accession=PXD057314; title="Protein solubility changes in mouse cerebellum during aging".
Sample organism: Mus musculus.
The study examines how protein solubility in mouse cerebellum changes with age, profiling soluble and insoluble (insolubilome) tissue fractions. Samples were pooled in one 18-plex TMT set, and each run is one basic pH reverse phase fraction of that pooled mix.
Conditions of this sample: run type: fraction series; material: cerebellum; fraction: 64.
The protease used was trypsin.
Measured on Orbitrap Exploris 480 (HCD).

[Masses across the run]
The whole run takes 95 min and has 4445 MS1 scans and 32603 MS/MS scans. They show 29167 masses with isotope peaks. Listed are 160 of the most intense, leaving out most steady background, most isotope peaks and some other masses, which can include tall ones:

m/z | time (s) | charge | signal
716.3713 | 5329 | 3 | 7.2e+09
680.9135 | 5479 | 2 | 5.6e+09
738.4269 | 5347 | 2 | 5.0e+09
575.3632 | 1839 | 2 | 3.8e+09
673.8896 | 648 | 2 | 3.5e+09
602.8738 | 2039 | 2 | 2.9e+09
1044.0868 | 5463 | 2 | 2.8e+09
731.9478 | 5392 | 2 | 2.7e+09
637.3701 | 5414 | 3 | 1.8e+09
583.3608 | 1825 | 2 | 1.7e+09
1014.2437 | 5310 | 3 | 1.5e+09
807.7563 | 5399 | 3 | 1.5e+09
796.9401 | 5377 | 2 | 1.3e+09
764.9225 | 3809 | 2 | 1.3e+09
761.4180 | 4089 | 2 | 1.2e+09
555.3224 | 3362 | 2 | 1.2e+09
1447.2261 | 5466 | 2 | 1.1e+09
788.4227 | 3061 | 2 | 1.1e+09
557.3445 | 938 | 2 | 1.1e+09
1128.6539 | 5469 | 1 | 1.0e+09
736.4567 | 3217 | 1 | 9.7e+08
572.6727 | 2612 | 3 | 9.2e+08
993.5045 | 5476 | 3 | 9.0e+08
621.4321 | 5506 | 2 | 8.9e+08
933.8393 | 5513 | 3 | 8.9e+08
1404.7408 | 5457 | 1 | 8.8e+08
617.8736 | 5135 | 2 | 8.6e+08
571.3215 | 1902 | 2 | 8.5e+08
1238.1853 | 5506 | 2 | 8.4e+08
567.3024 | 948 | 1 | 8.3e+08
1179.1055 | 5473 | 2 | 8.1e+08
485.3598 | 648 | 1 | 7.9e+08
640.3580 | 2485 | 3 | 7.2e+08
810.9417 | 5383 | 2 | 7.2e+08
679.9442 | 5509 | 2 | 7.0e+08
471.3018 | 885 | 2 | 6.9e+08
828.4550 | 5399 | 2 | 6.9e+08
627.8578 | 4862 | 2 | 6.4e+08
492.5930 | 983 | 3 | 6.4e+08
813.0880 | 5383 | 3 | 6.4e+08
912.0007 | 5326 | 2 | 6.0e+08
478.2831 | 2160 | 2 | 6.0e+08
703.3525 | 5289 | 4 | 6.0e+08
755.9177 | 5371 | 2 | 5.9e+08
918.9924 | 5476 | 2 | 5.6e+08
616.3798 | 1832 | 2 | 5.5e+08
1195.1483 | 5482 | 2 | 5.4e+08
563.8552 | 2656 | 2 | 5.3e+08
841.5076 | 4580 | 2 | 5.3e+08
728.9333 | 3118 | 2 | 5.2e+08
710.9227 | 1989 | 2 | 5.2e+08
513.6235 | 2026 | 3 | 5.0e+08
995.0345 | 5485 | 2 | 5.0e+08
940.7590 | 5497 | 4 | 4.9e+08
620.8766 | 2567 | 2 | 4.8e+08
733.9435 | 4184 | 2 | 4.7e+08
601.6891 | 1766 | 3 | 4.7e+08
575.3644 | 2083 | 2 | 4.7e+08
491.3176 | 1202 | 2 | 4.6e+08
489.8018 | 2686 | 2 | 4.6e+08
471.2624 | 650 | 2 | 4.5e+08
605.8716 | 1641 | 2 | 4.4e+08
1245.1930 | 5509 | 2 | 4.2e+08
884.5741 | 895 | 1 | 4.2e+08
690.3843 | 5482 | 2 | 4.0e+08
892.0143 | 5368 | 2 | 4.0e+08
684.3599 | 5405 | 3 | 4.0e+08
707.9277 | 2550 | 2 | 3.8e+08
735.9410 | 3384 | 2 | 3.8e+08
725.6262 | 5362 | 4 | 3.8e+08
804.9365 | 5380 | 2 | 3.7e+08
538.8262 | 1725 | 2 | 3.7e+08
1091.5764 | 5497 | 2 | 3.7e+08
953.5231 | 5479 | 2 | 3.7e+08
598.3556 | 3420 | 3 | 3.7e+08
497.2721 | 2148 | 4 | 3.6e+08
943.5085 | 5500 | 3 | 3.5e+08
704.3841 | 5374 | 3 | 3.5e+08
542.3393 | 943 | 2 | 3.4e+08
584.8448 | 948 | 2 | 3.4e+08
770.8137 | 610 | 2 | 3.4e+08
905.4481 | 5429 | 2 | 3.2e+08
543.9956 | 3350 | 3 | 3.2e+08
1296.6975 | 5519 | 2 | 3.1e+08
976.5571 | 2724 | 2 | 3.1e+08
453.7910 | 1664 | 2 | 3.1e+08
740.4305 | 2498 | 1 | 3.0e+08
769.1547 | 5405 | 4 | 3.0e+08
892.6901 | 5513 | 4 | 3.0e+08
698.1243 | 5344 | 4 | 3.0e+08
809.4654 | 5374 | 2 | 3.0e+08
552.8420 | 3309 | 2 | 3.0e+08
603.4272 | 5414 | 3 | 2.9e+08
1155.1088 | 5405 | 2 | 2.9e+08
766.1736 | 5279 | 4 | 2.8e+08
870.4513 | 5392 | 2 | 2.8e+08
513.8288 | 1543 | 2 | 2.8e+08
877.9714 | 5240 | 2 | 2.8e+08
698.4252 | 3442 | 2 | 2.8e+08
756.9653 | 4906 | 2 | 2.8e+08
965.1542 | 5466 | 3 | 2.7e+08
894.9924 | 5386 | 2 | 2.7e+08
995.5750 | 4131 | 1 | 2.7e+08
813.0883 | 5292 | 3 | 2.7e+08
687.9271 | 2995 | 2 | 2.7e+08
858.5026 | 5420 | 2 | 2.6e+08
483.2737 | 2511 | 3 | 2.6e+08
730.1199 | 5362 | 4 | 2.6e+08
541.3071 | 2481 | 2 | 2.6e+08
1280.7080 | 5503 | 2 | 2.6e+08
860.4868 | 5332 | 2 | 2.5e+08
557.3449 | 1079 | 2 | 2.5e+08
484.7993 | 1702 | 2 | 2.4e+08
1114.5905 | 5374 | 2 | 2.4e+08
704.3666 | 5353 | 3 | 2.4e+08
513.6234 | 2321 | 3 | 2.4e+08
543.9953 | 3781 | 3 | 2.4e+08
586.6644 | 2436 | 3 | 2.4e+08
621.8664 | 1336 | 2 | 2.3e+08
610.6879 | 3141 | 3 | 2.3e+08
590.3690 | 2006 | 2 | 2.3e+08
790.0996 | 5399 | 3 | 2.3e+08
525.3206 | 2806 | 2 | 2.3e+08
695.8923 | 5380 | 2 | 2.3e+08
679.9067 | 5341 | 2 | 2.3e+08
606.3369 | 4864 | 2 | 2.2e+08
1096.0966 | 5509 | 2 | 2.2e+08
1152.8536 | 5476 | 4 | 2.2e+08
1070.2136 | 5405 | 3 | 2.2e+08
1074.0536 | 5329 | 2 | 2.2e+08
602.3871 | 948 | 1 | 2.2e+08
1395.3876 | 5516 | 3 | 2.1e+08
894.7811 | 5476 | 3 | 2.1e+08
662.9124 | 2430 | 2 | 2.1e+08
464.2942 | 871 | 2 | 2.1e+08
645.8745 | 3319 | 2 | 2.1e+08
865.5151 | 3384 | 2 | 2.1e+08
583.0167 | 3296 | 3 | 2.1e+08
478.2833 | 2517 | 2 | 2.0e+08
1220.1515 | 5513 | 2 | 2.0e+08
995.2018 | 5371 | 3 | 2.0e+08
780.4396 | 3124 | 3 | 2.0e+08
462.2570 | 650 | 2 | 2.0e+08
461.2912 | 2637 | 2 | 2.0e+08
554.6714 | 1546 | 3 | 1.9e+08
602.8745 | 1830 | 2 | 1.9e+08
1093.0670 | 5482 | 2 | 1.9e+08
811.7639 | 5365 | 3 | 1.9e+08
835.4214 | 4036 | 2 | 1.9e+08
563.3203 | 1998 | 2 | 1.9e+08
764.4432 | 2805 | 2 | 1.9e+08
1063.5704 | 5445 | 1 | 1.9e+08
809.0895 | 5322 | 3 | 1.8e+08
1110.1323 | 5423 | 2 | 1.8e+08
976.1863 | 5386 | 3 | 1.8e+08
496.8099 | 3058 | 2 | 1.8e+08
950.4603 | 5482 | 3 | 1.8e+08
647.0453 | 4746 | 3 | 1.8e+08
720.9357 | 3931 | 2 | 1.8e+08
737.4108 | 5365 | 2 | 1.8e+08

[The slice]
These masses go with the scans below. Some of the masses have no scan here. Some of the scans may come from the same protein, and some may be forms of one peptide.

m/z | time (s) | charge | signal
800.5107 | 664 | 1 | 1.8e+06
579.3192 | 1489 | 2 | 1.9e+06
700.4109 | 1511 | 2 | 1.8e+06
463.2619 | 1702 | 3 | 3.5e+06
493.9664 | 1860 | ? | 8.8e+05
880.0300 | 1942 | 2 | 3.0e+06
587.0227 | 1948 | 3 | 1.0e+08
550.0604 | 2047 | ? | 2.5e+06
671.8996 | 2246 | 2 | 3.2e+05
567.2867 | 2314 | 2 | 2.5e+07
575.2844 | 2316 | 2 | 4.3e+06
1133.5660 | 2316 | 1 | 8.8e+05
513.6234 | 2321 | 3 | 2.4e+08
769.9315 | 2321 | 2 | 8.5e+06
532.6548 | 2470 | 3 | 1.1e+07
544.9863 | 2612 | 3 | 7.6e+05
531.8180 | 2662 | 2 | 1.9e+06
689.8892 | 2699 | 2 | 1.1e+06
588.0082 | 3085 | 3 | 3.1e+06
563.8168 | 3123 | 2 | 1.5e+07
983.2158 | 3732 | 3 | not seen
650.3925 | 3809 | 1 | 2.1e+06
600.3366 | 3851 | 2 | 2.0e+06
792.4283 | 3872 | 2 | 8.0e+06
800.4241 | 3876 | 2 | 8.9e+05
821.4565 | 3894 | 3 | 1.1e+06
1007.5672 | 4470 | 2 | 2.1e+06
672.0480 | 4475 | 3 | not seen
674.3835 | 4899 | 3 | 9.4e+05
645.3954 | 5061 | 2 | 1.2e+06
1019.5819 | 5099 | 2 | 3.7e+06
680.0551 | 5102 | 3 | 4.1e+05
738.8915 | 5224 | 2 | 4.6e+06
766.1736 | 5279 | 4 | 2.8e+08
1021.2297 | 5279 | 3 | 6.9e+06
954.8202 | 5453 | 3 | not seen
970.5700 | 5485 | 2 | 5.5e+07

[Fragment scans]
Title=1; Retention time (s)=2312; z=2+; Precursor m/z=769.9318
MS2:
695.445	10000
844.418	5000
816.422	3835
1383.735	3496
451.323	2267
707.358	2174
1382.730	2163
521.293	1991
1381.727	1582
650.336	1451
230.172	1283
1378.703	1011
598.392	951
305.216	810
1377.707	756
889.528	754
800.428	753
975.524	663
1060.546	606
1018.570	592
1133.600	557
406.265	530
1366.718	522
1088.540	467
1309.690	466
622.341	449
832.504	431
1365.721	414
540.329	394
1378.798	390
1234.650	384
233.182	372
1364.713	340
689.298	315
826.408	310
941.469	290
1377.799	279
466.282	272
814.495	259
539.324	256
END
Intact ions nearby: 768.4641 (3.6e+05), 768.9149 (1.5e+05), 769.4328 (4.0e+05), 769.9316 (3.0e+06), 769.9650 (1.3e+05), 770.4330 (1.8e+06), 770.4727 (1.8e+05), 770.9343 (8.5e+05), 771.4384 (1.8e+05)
Annotated peaks:
whole tag: 305.216
b1: 406.265
y1: 451.323
b2: 521.293
y2: 598.392
a3: 622.341
b3: 650.336
y3: 695.445
b4: 707.358
y4-H2O: 814.495
a5: 816.422
b5-H2O: 826.408
y4: 832.504
b5: 844.418
y5: 889.528
b6: 941.469
y6: 1018.570
a7: 1060.546
b7: 1088.540
y7: 1133.600
Peptide: (+304.21)-TDEGHPFK(+304.21)
How sure: near certain

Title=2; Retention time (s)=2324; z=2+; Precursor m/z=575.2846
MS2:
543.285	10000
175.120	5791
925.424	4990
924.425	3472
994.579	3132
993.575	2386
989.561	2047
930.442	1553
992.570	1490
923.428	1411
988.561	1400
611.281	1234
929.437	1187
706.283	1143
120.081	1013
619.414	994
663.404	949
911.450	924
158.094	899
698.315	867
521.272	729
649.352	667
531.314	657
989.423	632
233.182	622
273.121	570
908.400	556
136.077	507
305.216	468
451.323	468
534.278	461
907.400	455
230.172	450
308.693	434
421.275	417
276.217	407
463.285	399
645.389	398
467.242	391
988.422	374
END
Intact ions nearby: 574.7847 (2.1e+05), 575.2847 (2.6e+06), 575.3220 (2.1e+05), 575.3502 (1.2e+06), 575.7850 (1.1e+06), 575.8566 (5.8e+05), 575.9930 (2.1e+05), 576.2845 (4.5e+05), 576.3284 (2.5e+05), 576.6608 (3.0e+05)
Annotated peaks:
F immonium: 120.081
y1-NH3: 158.094
y1: 175.120
y2-NH3: 273.121
whole tag: 305.216
b2-H2O: 521.272
precursor-CH4SO++: 543.285
y5: 611.281
b4-CH4SO: 649.352
y6: 698.315
Peptide: (+304.21)-M(+15.99)SSSFDR
How sure: near certain

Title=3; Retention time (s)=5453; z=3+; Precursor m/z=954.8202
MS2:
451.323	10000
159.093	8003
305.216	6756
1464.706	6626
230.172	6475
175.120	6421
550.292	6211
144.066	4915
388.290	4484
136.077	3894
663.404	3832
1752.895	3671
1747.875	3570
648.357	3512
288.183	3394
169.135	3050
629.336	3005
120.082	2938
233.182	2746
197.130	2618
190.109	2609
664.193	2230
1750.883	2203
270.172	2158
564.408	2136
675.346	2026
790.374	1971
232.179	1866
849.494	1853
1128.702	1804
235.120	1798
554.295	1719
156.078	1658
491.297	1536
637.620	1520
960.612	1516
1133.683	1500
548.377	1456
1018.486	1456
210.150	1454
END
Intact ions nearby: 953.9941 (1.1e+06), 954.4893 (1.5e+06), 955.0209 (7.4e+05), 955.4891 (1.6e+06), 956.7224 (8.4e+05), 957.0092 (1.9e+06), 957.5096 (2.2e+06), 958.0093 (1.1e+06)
Annotated peaks:
Y immonium: 136.077
b1: 144.066
W immonium: 159.093
y1: 175.120
whole tag: 305.216
b7++: 550.292
b3: 663.404
y6: 675.346
y7: 790.374
y9: 1018.486
y13: 1464.706
Peptide: (+42.01)-TSK(+304.21)PHSDWIPYSVLDDEGSNLR
How sure: very likely

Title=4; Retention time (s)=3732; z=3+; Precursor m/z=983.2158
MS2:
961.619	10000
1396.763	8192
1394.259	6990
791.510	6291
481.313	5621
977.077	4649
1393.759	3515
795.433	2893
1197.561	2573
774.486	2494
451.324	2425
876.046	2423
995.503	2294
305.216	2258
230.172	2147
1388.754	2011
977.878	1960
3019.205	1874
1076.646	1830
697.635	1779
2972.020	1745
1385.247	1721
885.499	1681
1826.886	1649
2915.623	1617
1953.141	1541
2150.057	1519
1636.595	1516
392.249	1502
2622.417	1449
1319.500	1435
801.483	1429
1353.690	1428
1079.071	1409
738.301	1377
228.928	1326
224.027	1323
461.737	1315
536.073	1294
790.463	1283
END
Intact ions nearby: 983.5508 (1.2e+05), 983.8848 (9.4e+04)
Annotated peaks:
whole tag: 305.216
b1: 392.249
y1: 451.324
y6++: 481.313
y4-NH3: 774.486
y4: 791.510
y10++: 876.046
y6: 961.619
y12++: 977.077
b7: 995.503
y7: 1076.646
b15++: 1079.071
b9: 1197.561
y12: 1953.141
Peptide: (+304.21)-SQTSTADSDLK(+304.21)EDGIPSRK(+304.21)
How sure: very likely

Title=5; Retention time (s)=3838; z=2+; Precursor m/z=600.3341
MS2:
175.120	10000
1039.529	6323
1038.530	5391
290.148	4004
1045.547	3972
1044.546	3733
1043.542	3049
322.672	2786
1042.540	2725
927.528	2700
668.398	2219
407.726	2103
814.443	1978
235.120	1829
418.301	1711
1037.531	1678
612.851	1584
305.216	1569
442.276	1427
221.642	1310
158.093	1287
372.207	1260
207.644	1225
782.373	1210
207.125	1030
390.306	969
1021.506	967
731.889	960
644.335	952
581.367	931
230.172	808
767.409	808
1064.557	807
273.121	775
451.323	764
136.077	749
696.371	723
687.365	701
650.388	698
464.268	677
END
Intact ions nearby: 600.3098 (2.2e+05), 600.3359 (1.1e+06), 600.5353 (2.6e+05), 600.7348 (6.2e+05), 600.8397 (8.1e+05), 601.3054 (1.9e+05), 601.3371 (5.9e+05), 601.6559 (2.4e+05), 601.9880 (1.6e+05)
Annotated peaks:
Y immonium: 136.077
y1-NH3: 158.093
y1: 175.120
y2-NH3: 273.121
y2: 290.148
whole tag: 305.216
a1: 390.306
b1: 418.301
b2: 581.367
b3-H2O: 650.388
b3: 668.398
y6: 782.373
Peptide: (+304.21)-IYSIEDR
How sure: very likely

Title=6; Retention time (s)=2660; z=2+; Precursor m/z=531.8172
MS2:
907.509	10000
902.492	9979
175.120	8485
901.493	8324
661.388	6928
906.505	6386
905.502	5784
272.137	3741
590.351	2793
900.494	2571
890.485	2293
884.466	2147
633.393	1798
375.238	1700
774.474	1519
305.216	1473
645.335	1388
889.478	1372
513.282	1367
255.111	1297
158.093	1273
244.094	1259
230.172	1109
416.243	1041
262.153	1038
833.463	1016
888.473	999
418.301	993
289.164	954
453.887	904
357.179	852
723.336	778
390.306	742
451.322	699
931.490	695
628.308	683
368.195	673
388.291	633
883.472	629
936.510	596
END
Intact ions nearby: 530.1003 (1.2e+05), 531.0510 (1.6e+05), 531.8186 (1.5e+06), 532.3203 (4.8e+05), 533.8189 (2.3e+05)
Annotated peaks:
y1-NH3: 158.093
y1: 175.120
internal-DGA: 244.094
y2-NH3: 272.137
y2: 289.164
whole tag: 305.216
internal-DGAL: 357.179
a1: 390.306
b1: 418.301
y5-NH3: 513.282
b3: 590.351
y6-NH3: 628.308
a4: 633.393
y6: 645.335
b4: 661.388
b5: 774.474
Peptide: (+304.21)-LDGALNR
How sure: toss-up
Could also be: (+304.21)-LDGAINR [toss-up]
I/L variants: identical fragment masses.

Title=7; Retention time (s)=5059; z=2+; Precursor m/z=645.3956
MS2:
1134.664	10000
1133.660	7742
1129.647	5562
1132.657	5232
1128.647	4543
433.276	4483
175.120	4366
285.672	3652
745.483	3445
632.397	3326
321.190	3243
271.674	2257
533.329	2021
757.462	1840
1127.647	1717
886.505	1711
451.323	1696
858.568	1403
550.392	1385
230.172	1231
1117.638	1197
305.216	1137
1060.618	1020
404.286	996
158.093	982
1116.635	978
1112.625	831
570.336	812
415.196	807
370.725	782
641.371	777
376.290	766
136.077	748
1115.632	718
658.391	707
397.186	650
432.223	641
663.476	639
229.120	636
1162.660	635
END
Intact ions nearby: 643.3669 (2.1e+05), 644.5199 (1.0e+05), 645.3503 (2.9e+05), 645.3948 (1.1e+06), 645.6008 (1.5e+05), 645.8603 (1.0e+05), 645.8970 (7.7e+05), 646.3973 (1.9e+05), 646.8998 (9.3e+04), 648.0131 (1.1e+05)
Annotated peaks:
y1-NH3: 158.093
y1: 175.120
whole tag: 305.216
y5-NH3++: 321.190
y6-NH3++: 370.725
a1: 376.290
b1: 404.286
y3-NH3: 415.196
y3: 432.223
b2: 533.329
b3: 632.397
y5-NH3: 641.371
y5: 658.391
b4: 745.483
y6: 757.462
b5: 858.568
y7: 886.505
Peptide: (+304.21)-VEVIIQER
How sure: near certain

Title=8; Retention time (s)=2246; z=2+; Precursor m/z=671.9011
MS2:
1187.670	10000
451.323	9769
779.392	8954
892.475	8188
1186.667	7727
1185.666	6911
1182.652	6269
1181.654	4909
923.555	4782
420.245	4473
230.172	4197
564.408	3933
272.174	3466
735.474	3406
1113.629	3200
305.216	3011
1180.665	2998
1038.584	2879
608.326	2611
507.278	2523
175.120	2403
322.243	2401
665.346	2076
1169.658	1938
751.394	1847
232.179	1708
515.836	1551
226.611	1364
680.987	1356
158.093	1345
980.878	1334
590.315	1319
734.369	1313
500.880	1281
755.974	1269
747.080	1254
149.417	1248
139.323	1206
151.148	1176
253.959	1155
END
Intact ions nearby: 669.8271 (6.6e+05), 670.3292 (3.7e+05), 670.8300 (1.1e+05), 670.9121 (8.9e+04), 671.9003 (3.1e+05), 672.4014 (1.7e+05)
Annotated peaks:
whole tag: 305.216
b1: 420.245
y1: 451.323
b2: 507.278
y2: 564.408
b3-H2O: 590.315
b3: 608.326
b4: 665.346
y4: 735.474
a5: 751.394
b5: 779.392
b6: 892.475
y6: 923.555
Peptide: (+304.21)-DSTGNIK(+304.21)
How sure: near certain

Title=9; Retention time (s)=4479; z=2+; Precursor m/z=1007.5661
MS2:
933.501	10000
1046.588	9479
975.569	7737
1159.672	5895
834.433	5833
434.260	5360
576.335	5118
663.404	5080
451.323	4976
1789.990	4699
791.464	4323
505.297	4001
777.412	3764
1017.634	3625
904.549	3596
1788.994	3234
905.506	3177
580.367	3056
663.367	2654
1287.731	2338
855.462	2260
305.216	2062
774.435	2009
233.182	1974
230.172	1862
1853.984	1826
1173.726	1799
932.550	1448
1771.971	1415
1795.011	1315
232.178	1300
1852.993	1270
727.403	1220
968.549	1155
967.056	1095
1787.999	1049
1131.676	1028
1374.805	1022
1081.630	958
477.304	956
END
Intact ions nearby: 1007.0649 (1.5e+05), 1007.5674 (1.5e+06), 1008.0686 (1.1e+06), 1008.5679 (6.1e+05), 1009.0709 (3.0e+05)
Annotated peaks:
whole tag: 305.216
b1: 434.260
y1: 451.323
a2: 477.304
b2: 505.297
b3: 576.335
y2: 580.367
b4: 663.367
y3-CH4SO: 663.404
y3: 727.403
b5: 777.412
y4-CH4SO: 791.464
b6: 834.433
y4: 855.462
y5-CH4SO: 904.549
a7: 905.506
b7: 933.501
y5: 968.549
precursor-CH4SO++: 975.569
y6-CH4SO: 1017.634
b8: 1046.588
y6: 1081.630
a9: 1131.676
b9: 1159.672
y8-CH4SO: 1173.726
b10: 1287.731
y10-CH4SO: 1374.805
Peptide: (+304.21)-EAASNGVLIQM(+15.99)EK(+304.21)
How sure: near certain

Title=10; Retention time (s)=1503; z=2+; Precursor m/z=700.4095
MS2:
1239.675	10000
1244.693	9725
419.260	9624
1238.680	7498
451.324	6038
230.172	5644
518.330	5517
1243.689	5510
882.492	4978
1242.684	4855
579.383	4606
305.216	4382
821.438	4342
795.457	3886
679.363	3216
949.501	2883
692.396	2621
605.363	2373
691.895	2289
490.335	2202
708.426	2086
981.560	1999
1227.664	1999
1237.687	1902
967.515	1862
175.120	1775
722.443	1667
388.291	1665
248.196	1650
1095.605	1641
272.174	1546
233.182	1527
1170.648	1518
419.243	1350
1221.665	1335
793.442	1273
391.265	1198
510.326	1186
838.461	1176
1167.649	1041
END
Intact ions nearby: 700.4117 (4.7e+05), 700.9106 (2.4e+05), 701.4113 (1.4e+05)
Annotated peaks:
whole tag: 305.216
a1: 391.265
b1: 419.260
y1: 451.324
a2: 490.335
b2: 518.330
y2: 579.383
b3: 605.363
precursor-NH3++: 691.895
b4: 692.396
y3: 708.426
a5: 793.442
y4: 795.457
b5: 821.438
y5: 882.492
b6: 949.501
y6: 981.560
Peptide: (+304.21)-NVSSEQK(+304.21)
How sure: near certain

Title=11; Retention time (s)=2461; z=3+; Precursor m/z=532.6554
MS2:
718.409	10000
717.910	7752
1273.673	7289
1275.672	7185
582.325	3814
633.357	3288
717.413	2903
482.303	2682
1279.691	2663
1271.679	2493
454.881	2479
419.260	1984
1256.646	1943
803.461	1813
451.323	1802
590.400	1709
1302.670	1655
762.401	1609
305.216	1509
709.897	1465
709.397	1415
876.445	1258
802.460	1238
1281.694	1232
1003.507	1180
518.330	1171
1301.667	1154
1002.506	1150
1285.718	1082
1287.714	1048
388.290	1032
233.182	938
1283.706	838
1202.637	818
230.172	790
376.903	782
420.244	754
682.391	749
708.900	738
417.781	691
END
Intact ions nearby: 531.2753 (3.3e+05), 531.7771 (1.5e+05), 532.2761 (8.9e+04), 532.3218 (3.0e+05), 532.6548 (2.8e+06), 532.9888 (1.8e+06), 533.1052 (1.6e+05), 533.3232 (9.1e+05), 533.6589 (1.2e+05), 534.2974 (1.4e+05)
Annotated peaks:
whole tag: 305.216
y4++: 417.781
b1: 419.260
y1: 451.323
y5++: 482.303
b2: 518.330
y2-NH3: 590.400
b3: 633.357
b4: 762.401
b5: 876.445
Peptide: (+304.21)-NVDENIRK(+304.21)
How sure: near certain

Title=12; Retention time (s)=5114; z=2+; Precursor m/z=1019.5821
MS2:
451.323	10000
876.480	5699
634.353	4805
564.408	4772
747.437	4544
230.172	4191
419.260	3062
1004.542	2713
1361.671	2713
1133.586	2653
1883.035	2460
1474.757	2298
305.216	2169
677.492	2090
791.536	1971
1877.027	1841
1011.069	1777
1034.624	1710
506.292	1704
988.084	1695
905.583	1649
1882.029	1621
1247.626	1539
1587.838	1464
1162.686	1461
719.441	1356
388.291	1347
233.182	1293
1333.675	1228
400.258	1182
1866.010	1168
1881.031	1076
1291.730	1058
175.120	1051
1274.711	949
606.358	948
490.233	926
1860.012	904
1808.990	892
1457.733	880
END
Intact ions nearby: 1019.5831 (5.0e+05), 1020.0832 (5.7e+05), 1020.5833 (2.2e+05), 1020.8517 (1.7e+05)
Annotated peaks:
whole tag: 305.216
b1: 419.260
y1: 451.323
b2: 506.292
y2: 564.408
a3: 606.358
b3: 634.353
y3: 677.492
a4: 719.441
b4: 747.437
y4: 791.536
b5: 876.480
y5: 905.583
b6: 1004.542
precursor-NH3++: 1011.069
y6: 1034.624
b7: 1133.586
y7: 1162.686
b8: 1247.626
y8-NH3: 1274.711
y8: 1291.730
a9: 1333.675
b9: 1361.671
b10-NH3: 1457.733
b10: 1474.757
b11: 1587.838
Peptide: (+304.21)-NSQLEQENNLLK(+304.21)
How sure: near certain

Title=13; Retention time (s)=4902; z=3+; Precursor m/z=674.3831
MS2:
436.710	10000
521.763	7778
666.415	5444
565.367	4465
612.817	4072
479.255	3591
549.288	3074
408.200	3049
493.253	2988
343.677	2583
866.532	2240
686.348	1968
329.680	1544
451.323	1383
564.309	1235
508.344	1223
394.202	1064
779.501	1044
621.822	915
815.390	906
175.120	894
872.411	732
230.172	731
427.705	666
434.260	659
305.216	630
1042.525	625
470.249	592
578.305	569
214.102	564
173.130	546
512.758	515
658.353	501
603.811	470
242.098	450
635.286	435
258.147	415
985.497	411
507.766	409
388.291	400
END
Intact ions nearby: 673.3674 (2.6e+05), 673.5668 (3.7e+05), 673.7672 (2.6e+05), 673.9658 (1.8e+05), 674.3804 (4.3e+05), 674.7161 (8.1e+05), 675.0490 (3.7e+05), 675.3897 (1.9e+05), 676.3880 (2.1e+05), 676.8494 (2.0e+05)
Annotated peaks:
internal-GIS: 258.147
whole tag: 305.216
b3++: 343.677
b4++: 408.200
b5-H2O++: 427.705
b1: 434.260
b5++: 436.710
y1: 451.323
b6++: 493.253
y2: 508.344
b7-H2O++: 512.758
b7++: 521.763
b2: 549.288
y3: 565.367
b8++: 578.305
b9-H2O++: 612.817
b9++: 621.822
a3: 658.353
y4: 666.415
b3: 686.348
y5: 779.501
b4: 815.390
y6: 866.532
b5: 872.411
b6: 985.497
b7: 1042.525
Peptide: (+304.21)-EDHEGLGISITGGK(+304.21)
How sure: near certain

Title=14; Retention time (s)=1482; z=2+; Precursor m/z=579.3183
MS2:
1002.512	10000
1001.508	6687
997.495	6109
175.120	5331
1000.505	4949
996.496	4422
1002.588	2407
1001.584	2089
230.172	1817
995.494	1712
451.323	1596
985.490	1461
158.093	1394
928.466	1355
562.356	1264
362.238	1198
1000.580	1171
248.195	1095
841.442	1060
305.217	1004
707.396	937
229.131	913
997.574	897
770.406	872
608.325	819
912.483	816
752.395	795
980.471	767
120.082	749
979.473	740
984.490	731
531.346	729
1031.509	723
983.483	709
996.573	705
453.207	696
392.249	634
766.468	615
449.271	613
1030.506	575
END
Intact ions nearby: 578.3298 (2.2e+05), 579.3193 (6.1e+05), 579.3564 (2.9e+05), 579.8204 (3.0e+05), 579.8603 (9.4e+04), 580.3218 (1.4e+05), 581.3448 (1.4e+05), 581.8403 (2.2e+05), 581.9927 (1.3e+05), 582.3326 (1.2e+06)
Annotated peaks:
F immonium: 120.082
y1-NH3: 158.093
y1: 175.120
y2-NH3: 229.131
whole tag: 305.217
b1: 362.238
b2: 449.271
b5-H2O: 752.395
b5: 770.406
b6: 841.442
b7: 912.483
Peptide: (+304.21)-GSFSSAAAR
How sure: near certain

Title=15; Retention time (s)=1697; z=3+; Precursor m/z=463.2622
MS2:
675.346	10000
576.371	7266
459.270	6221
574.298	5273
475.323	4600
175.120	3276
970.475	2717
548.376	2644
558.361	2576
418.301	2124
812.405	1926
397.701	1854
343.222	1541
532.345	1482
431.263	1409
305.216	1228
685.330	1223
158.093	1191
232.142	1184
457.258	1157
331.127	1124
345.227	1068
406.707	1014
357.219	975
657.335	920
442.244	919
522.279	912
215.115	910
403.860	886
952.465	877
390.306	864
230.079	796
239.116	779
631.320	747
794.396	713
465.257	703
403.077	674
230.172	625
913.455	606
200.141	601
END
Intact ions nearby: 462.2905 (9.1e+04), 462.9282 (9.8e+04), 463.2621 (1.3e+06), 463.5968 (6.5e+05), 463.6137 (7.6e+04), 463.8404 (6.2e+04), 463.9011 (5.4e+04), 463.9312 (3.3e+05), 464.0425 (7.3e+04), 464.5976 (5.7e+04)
Annotated peaks:
y1-NH3: 158.093
y1: 175.120
y2-NH3: 215.115
internal-DN: 230.079
y2: 232.142
internal-TH: 239.116
whole tag: 305.216
internal-TDN: 331.127
y3: 345.227
b4++: 357.219
a1: 390.306
y7-H2O++: 397.701
y7++: 406.707
b1: 418.301
y4-NH3: 442.244
precursor-H2O+++: 457.258
y4: 459.270
b6++: 465.257
b2: 475.323
b7++: 522.279
a3: 548.376
b3-H2O: 558.361
y5: 574.298
b3: 576.371
y6-H2O: 657.335
y6: 675.346
y7-H2O: 794.396
y7: 812.405
y8: 913.455
y9-H2O: 952.465
y9: 970.475
Peptide: (+304.21)-LGTHTDNIGR
How sure: near certain

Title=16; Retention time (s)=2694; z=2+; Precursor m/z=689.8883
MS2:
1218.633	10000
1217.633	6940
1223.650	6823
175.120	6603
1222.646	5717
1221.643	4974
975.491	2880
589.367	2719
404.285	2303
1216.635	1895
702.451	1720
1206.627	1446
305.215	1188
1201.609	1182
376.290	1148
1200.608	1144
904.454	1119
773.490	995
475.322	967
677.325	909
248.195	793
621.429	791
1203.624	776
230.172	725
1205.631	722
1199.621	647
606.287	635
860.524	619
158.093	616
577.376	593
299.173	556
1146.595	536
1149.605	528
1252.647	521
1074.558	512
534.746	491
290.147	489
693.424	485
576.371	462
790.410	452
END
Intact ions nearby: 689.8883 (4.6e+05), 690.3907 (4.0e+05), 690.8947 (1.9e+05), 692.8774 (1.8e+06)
Annotated peaks:
y1-NH3: 158.093
y1: 175.120
y2: 290.147
internal-ANI: 299.173
whole tag: 305.215
a1: 376.290
b1: 404.285
b2: 475.322
b3: 589.367
y5: 606.287
y6: 677.325
b4: 702.451
b5: 773.490
y7: 790.410
b6: 860.524
y8: 904.454
y9: 975.491
Peptide: (+304.21)-VANIASTQDR
How sure: near certain

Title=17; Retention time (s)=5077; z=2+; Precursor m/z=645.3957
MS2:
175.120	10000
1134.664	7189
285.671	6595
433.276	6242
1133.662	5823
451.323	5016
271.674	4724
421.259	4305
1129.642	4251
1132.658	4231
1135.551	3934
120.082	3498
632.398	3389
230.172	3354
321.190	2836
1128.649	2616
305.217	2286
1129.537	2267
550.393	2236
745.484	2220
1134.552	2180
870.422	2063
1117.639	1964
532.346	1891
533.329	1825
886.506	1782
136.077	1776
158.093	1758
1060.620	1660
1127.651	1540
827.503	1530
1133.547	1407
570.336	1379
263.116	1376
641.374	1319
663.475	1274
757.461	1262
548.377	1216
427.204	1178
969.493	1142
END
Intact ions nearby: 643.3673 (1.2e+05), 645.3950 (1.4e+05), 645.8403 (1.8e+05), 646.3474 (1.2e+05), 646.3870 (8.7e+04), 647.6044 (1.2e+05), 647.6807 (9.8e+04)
Same precursor as scan 7 and at about the same time. Shared peaks include that scan's b2, b3, b4, y1, y6 and y7.
Annotated peaks:
y1-NH3: 158.093
y1: 175.120
whole tag: 305.217
y5-NH3++: 321.190
b2: 533.329
b3: 632.398
b4: 745.484
y6: 757.461
y7: 886.506
Peptide: (+304.21)-VEVIIQER
How sure: near certain

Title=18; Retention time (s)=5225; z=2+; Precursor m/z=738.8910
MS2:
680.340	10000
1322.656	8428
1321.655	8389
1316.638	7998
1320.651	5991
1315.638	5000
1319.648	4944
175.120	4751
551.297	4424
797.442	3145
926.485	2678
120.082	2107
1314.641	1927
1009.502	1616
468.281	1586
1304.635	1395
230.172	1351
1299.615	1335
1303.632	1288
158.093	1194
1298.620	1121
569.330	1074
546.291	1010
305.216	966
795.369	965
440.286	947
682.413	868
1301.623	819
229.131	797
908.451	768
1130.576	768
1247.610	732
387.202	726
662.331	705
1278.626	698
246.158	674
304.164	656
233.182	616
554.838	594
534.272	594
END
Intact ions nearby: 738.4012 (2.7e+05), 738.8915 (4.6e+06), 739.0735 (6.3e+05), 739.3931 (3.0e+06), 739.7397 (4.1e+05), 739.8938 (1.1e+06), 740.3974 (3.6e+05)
Annotated peaks:
F immonium: 120.082
y1-NH3: 158.093
y1: 175.120
y2-NH3: 229.131
y2: 246.158
whole tag: 305.216
y4-NH3: 387.202
a1: 440.286
b1: 468.281
y5-NH3: 534.272
y5: 551.297
b2: 569.330
y6-H2O: 662.331
y6: 680.340
b3: 682.413
y7: 795.369
b4: 797.442
y8: 908.451
b5: 926.485
y9: 1009.502
b7: 1130.576
Peptide: (+304.21)-YTLDEFGTAR
How sure: near certain

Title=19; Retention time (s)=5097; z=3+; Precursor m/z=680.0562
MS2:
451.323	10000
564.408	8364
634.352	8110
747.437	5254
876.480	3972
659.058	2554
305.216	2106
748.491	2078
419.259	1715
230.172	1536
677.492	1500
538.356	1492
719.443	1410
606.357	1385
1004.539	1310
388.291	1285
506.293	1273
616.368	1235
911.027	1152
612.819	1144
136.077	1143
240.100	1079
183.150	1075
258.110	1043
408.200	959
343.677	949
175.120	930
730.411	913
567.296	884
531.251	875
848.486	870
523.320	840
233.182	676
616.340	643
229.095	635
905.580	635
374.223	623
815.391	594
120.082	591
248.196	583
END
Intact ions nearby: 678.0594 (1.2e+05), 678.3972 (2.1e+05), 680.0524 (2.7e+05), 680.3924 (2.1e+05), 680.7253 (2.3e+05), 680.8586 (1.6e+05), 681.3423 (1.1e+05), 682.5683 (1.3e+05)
The same neutral mass as scan 12, at another charge and at about the same time. Recurring here: scan 12's b3, b4, b5, b6, y1, y2, y3 and y5.
Annotated peaks:
internal-NN: 229.095
internal-EQ-H2O: 240.100
internal-EQ: 258.110
whole tag: 305.216
b1: 419.259
y1: 451.323
b2: 506.293
y2: 564.408
a3: 606.357
b3-H2O: 616.340
b3: 634.352
y3: 677.492
a4: 719.443
b4-NH3: 730.411
b4: 747.437
a5: 848.486
b5: 876.480
y5: 905.580
b6: 1004.539
Peptide: (+304.21)-NSQLEQENNLLK(+304.21)
How sure: near certain

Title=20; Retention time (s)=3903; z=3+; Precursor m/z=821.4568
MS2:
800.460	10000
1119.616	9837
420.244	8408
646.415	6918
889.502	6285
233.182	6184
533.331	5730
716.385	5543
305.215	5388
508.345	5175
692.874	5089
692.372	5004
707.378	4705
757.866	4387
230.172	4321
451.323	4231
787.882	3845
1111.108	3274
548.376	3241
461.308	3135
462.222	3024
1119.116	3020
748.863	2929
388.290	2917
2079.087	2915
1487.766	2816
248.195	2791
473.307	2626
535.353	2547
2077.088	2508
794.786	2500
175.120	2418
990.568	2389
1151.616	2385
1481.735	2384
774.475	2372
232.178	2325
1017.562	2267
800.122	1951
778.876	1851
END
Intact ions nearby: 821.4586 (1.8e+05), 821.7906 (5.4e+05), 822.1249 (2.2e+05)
Annotated peaks:
whole tag: 305.215
b1: 420.244
y1: 451.323
y2: 508.345
b2: 533.331
y4++: 535.353
b3: 646.415
b4: 774.475
precursor-CH4SO+++: 800.122
b5: 889.502
b6: 1017.562
Peptide: (+304.21)-DLIQDQNM(+15.99)DEK(+304.21)GK(+304.21)
How sure: near certain

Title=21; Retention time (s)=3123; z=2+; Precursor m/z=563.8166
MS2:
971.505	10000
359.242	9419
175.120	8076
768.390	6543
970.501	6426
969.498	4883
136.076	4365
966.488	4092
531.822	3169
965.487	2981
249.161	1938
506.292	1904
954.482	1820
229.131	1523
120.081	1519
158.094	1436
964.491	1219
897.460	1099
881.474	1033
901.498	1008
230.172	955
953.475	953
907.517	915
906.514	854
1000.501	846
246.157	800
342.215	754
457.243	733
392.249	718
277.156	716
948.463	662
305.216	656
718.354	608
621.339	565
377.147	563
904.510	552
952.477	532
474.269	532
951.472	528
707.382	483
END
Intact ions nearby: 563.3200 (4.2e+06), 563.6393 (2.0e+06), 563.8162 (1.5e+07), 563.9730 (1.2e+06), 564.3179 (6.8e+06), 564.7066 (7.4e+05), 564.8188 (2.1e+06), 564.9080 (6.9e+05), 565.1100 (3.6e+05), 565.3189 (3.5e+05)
Annotated peaks:
F immonium: 120.081
y1-NH3: 158.094
y1: 175.120
y2-NH3: 229.131
y2: 246.157
whole tag: 305.216
y3-NH3: 342.215
y3: 359.242
internal-NFD: 377.147
b1: 392.249
y4-NH3: 457.243
y4: 474.269
b2: 506.292
y5: 621.339
y6-NH3: 718.354
b4: 768.390
b5: 881.474
Peptide: (+304.21)-SNFDLAR
How sure: near certain

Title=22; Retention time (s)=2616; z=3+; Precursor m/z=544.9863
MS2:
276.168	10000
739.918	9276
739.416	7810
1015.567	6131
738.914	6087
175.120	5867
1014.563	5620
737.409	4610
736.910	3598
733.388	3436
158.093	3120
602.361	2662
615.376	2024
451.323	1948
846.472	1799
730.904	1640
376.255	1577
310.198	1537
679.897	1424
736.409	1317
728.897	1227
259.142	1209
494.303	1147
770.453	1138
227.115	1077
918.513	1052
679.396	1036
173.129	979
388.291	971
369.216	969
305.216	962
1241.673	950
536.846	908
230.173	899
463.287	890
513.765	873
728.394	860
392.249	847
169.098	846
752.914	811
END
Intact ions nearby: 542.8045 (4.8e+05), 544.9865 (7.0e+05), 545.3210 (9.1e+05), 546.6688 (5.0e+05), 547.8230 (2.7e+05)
Annotated peaks:
y1-NH3: 158.093
internal-PA: 169.098
y1: 175.120
y2-NH3: 259.142
y2: 276.168
whole tag: 305.216
b3++: 310.198
internal-PALS: 369.216
b1: 376.255
b2: 463.287
b7++: 494.303
b3-NH3: 602.361
b10++: 679.396
b10++ isotope: 679.897
y6: 733.388
b5-NH3: 770.453
y7: 846.472
y9: 1014.563
y9 isotope: 1015.567
Peptide: (+304.21)-ASRPALSLQETR
How sure: near certain

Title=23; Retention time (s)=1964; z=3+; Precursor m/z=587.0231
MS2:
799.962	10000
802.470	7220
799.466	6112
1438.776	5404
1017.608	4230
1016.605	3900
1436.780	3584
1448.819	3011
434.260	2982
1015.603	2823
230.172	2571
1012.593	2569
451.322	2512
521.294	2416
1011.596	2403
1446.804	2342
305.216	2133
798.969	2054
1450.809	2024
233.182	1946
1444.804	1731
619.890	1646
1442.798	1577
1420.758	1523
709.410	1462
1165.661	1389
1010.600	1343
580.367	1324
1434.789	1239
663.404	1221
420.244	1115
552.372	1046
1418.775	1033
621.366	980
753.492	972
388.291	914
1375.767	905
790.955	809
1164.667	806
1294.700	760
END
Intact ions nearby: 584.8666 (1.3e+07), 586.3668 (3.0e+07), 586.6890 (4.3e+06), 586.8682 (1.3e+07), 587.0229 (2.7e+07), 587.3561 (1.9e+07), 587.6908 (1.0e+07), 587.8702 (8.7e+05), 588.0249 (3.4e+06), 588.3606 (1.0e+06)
Annotated peaks:
whole tag: 305.216
b1: 434.260
y1: 451.322
b2: 521.294
y2: 580.367
y5++: 619.890
y6++: 663.404
y3: 709.410
Peptide: (+304.21)-ESPK(+304.21)EEK(+304.21)
How sure: very likely

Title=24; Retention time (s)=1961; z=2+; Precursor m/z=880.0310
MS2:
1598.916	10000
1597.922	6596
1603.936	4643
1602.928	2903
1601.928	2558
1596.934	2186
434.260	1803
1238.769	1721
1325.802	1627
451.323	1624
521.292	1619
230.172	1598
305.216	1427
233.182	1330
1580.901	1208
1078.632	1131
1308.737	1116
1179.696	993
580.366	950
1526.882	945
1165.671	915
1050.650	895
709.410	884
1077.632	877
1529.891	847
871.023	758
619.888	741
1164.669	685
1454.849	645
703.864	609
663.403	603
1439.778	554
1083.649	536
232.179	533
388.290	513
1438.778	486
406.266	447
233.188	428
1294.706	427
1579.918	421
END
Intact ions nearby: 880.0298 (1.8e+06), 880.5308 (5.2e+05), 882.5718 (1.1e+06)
Same neutral mass as scan 23, at another charge and at about the same time. The peaks in common include that scan's b1, b2, y1, y2, y3, y5++ and y6++.
Annotated peaks:
whole tag: 305.216
a1: 406.266
b1: 434.260
y1: 451.323
b2: 521.292
y2: 580.366
y5++: 619.888
y6++: 663.403
y3: 709.410
precursor-H2O++: 871.023
b4: 1050.650
b5: 1179.696
y5: 1238.769
b6: 1308.737
y6: 1325.802
Peptide: (+304.21)-ESPK(+304.21)EEK(+304.21)
How sure: near certain

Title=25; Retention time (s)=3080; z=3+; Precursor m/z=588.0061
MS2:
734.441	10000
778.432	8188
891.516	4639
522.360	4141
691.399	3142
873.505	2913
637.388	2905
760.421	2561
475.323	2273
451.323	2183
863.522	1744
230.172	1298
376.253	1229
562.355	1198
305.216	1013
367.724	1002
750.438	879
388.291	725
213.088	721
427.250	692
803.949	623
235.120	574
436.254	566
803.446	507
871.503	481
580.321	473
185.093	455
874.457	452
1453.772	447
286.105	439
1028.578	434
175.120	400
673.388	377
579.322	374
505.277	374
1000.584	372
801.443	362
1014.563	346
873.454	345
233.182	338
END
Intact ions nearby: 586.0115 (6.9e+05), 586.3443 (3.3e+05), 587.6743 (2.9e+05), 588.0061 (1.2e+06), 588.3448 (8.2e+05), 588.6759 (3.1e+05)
Annotated peaks:
internal-PD-CO: 185.093
internal-PD: 213.088
internal-HP: 235.120
whole tag: 305.216
y4++: 367.724
b1: 376.253
y5-H2O++: 427.250
y5++: 436.254
y1: 451.323
b2: 475.323
y2: 522.360
b3: 562.355
y3: 637.388
b4-H2O: 673.388
b4: 691.399
y4: 734.441
a5: 750.438
b5-H2O: 760.421
b5: 778.432
a6: 863.522
y5: 871.503
b6-H2O: 873.505
b6: 891.516
a7: 1000.584
b7: 1028.578
Peptide: (+304.21)-AVSESLHPDAK(+304.21)
How sure: near certain

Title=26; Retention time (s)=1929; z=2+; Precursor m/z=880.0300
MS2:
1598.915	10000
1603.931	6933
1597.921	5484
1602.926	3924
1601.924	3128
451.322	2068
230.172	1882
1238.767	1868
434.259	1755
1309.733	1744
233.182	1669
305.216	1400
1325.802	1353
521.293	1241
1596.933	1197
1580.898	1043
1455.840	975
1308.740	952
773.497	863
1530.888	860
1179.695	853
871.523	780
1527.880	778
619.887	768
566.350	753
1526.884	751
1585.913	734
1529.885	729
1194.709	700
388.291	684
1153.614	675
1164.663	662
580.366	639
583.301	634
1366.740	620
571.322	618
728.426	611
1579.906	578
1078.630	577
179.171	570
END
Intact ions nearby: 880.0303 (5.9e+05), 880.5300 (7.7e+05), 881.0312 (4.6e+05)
The same precursor as scan 24. Shared peaks include that scan's b2, b5, b6, y1, y2, y5, y5++ and y6.
Annotated peaks:
whole tag: 305.216
b1: 434.259
y1: 451.322
b2: 521.293
y2: 580.366
y5++: 619.887
precursor-NH3++: 871.523
b5: 1179.695
y5: 1238.767
b6: 1308.740
y6: 1325.802
Peptide: (+304.21)-ESPK(+304.21)EEK(+304.21)
How sure: very likely

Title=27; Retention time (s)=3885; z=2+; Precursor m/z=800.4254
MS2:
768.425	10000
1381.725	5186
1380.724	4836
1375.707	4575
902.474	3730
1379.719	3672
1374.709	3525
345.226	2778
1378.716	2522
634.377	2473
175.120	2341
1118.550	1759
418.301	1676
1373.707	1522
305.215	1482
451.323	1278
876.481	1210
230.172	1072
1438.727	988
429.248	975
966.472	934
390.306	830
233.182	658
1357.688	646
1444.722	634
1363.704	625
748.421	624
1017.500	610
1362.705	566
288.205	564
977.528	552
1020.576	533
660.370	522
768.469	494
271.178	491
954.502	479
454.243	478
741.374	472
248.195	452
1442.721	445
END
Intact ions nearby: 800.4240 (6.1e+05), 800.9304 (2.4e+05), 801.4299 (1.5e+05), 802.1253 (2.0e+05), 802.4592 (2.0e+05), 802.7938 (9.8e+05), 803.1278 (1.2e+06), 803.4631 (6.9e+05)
Annotated peaks:
y1: 175.120
y2-NH3: 271.178
y2: 288.205
whole tag: 305.215
a1: 390.306
b1: 418.301
b3: 634.377
y6-CH4SO: 660.370
b4: 748.421
precursor-CH4SO++: 768.425
b5: 876.481
y8-CH4SO: 902.474
y8: 966.472
b6: 977.528
y9-CH4SO: 1017.500
y10-CH4SO: 1118.550
Peptide: (+304.21)-LTDNQTSTM(+15.99)IR
How sure: near certain

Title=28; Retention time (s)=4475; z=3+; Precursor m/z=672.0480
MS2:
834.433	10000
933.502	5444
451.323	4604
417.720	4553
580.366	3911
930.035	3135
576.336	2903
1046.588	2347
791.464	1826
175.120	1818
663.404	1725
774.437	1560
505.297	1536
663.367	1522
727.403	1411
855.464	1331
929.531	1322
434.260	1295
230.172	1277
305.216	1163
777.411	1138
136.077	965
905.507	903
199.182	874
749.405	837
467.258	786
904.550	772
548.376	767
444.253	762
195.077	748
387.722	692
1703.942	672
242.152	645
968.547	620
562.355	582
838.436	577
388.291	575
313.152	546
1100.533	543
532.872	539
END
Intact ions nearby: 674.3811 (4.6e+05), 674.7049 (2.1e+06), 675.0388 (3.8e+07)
The same neutral mass as scan 9, at another charge and at about the same time. The peaks in common include scan 9's b6, b7, b8, y1, y2, y3, y4 and y5.
Annotated peaks:
internal-IQ: 242.152
whole tag: 305.216
b1: 434.260
y1: 451.323
b2: 505.297
y2-H2O: 562.355
b3: 576.336
y2: 580.366
b4: 663.367
y3-CH4SO: 663.404
y3: 727.403
b5: 777.411
y4-CH4SO: 791.464
b6: 834.433
y4-NH3: 838.436
y4: 855.464
y5-CH4SO: 904.550
a7: 905.507
b7: 933.502
y5: 968.547
b8: 1046.588
Peptide: (+304.21)-EAASNGVLIQM(+15.99)EK(+304.21)
How sure: near certain

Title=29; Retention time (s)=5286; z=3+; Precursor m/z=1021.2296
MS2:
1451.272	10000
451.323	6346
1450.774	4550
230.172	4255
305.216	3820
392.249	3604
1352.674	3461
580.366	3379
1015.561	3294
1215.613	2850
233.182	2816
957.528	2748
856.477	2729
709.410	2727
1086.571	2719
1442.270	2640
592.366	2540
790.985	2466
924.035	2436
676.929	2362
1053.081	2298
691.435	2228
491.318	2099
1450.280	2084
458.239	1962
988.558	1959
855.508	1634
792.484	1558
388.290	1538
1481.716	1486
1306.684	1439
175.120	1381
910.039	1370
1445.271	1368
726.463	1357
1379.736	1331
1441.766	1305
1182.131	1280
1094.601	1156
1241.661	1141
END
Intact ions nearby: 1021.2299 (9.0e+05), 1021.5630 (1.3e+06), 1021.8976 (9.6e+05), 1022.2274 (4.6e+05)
Annotated peaks:
whole tag: 305.216
b1: 392.249
y1: 451.323
b2: 491.318
y2: 580.366
b3: 592.366
b7++: 676.929
b4: 691.435
y3: 709.410
b8++: 726.463
b9++: 790.985
b5: 792.484
b10++: 855.508
y4: 856.477
b11++: 924.035
y5: 957.528
b12++: 988.558
precursor-NH3+++: 1015.561
b13++: 1053.081
y6: 1086.571
b14-H2O++: 1094.601
y7: 1215.613
b16++: 1241.661
y8: 1352.674
y9: 1481.716
Peptide: (+304.21)-SVTVTQK(+304.21)VEEHEETFEEK(+304.21)
How sure: near certain

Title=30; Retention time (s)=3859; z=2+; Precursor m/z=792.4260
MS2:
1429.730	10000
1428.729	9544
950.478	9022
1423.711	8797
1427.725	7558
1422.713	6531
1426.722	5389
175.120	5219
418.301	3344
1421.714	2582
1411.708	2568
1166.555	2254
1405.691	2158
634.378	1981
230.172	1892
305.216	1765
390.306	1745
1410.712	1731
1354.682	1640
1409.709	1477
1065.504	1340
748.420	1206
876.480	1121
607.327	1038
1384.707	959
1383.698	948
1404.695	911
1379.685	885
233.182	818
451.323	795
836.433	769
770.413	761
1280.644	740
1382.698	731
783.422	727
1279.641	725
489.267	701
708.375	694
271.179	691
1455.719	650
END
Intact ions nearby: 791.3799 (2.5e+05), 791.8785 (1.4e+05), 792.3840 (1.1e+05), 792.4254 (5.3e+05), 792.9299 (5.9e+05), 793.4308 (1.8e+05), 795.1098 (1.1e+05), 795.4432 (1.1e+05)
Compared with scan 27, this peptide measures about 16.00 Da lighter. Shared peaks include that scan's b1, b3, b4, b5 and y1. Shifted by that mass: scan 27's y8 to 950.478.
Annotated peaks:
y1: 175.120
y2-NH3: 271.179
whole tag: 305.216
a1: 390.306
b1: 418.301
y5: 607.327
b3: 634.378
y6: 708.375
b4: 748.420
precursor-H2O++: 783.422
y7: 836.433
b5: 876.480
y8: 950.478
y9: 1065.504
y10: 1166.555
Peptide: (+304.21)-LTDNQTSTMIR
How sure: near certain

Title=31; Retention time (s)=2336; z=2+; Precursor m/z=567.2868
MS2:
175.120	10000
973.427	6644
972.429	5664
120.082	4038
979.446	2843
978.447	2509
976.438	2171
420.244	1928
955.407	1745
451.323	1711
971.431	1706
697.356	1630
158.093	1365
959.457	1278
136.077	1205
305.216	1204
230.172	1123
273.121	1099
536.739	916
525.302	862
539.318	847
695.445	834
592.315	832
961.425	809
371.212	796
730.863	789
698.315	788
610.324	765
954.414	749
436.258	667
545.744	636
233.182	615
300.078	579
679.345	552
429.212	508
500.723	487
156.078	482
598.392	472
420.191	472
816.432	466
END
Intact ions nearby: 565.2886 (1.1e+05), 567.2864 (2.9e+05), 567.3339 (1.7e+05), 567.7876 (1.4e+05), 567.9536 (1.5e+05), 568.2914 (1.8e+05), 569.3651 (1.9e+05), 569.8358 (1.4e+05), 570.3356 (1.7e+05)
Annotated peaks:
F immonium: 120.082
y1-NH3: 158.093
y1: 175.120
y2-NH3: 273.121
whole tag: 305.216
y3-NH3: 420.191
b1: 436.258
b3-H2O: 592.315
b3: 610.324
b4-H2O: 679.345
b4: 697.356
y6: 698.315
b6: 959.457
Peptide: (+304.21)-MSSSFDR
How sure: very likely

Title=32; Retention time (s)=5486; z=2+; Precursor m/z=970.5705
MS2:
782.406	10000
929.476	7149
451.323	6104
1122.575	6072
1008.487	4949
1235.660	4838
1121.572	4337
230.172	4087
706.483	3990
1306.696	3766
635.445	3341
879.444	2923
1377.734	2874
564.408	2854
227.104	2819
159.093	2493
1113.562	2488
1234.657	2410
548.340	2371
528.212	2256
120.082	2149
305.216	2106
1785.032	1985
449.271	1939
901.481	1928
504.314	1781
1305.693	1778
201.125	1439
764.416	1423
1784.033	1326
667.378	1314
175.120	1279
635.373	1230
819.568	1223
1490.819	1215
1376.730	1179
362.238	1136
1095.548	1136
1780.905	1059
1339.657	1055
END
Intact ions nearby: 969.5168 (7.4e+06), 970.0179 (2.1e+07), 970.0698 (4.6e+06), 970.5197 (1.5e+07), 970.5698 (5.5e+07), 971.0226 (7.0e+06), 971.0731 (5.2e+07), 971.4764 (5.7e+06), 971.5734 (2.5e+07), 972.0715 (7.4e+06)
Annotated peaks:
whole tag: 305.216
b1: 362.238
b2: 449.271
y1: 451.323
b3: 548.340
y2: 564.408
b4: 635.373
y3: 635.445
y4: 706.483
b5: 764.416
y5: 819.568
b6: 879.444
b7: 1008.487
b8: 1121.572
b9: 1234.657
b10: 1305.693
b11: 1376.730
Peptide: (+304.21)-GSVSEDELIAAIK(+304.21)
How sure: near certain

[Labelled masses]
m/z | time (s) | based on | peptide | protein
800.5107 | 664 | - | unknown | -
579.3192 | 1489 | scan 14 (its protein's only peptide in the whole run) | (+304.21)-GSFSSAAAR | Gpr180 (rests on one peptide)
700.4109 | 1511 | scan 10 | (+304.21)-NVSSEQK(+304.21) | Mark3
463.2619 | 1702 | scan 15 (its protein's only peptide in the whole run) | (+304.21)-LGTHTDNIGR | Trim65 (rests on one peptide)
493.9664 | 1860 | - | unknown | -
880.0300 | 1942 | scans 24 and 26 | (+304.21)-ESPK(+304.21)EEK(+304.21) | Nefm
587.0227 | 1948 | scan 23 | (+304.21)-ESPK(+304.21)EEK(+304.21) | Nefm
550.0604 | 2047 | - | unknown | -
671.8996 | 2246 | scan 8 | (+304.21)-DSTGNIK(+304.21) | Map3k2
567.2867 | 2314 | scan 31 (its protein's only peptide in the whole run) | (+304.21)-MSSSFDR | Myef2 (rests on one peptide)
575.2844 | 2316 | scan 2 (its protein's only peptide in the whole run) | (+304.21)-M(+15.99)SSSFDR | Myef2 (rests on one peptide)
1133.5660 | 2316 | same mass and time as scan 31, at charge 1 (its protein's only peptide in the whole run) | (+304.21)-MSSSFDR | Myef2 (rests on one peptide)
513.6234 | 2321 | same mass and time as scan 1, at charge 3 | (+304.21)-TDEGHPFK(+304.21) | Rtn1
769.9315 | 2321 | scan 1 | (+304.21)-TDEGHPFK(+304.21) | Rtn1
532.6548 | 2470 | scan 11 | (+304.21)-NVDENIRK(+304.21) | Pnn
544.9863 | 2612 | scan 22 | (+304.21)-ASRPALSLQETR | Map3k2
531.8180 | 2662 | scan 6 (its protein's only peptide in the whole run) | (+304.21)-LDGALNR (I or L uncertain) | Phka1 (or a close relative) (rests on one peptide)
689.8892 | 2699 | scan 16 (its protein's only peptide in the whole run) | (+304.21)-VANIASTQDR | Lrrc49 (rests on one peptide)
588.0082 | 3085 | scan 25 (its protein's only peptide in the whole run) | (+304.21)-AVSESLHPDAK(+304.21) | Inpp5b (rests on one peptide)
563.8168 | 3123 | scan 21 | (+304.21)-SNFDLAR | Nf1
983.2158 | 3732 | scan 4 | (+304.21)-SQTSTADSDLK(+304.21)EDGIPSRK(+304.21) | Mark3
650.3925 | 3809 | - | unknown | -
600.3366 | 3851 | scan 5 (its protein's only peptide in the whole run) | (+304.21)-IYSIEDR | Kdm2a (rests on one peptide)
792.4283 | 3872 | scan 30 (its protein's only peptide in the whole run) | (+304.21)-LTDNQTSTMIR | Ago2 (rests on one peptide)
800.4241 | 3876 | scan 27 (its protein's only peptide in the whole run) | (+304.21)-LTDNQTSTM(+15.99)IR | Ago2 (rests on one peptide)
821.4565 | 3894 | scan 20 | (+304.21)-DLIQDQNM(+15.99)DEK(+304.21)GK(+304.21) | Pnn
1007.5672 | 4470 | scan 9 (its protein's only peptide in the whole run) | (+304.21)-EAASNGVLIQM(+15.99)EK(+304.21) | Cbln1 (rests on one peptide)
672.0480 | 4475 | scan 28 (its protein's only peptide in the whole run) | (+304.21)-EAASNGVLIQM(+15.99)EK(+304.21) | Cbln1 (rests on one peptide)
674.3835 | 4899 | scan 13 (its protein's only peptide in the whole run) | (+304.21)-EDHEGLGISITGGK(+304.21) | Gopc (rests on one peptide)
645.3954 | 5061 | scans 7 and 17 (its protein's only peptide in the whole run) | (+304.21)-VEVIIQER | Ccdc174 (rests on one peptide)
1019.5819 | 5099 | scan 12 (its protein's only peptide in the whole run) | (+304.21)-NSQLEQENNLLK(+304.21) | Tsc22d1 (rests on one peptide)
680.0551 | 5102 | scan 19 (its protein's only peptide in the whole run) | (+304.21)-NSQLEQENNLLK(+304.21) | Tsc22d1 (rests on one peptide)
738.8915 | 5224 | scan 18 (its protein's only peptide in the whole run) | (+304.21)-YTLDEFGTAR | Cog6 (rests on one peptide)
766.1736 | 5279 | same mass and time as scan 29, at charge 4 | (+304.21)-SVTVTQK(+304.21)VEEHEETFEEK(+304.21) | Nefm
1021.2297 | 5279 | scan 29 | (+304.21)-SVTVTQK(+304.21)VEEHEETFEEK(+304.21) | Nefm
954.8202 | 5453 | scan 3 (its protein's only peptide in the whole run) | (+42.01)-TSK(+304.21)PHSDWIPYSVLDDEGSNLR | Tub (rests on one peptide)
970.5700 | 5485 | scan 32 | (+304.21)-GSVSEDELIAAIK(+304.21) | Rtn1

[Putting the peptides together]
- Scans 1 and 32: 2 peptides of Reticulon-1 (Rtn1, Q8K0T0). These scans cover residues 349-361 and 655-662 of its 780 residues.
- Scans 4 and 10: 2 peptides of MAP/microtubule affinity-regulating kinase 3 (Mark3, Q03141). These scans cover residues 436-454 and 641-647 of its 753 residues.
- Scans 8 and 22: 2 peptides of Mitogen-activated protein kinase kinase kinase 2 (Map3k2, Q61083). These scans cover residues 20-31 and 492-498 of its 619 residues.
- Scans 11 and 20: 2 peptides of Pinin (Pnn, O35691). These scans cover residues 21-28 and 126-138 of its 725 residues.
- Scans 23, 24, 26 and 29: 2 peptides of Neurofilament medium polypeptide (Nefm, P08553). These scans cover residues 644-650 and 808-825 of its 848 residues.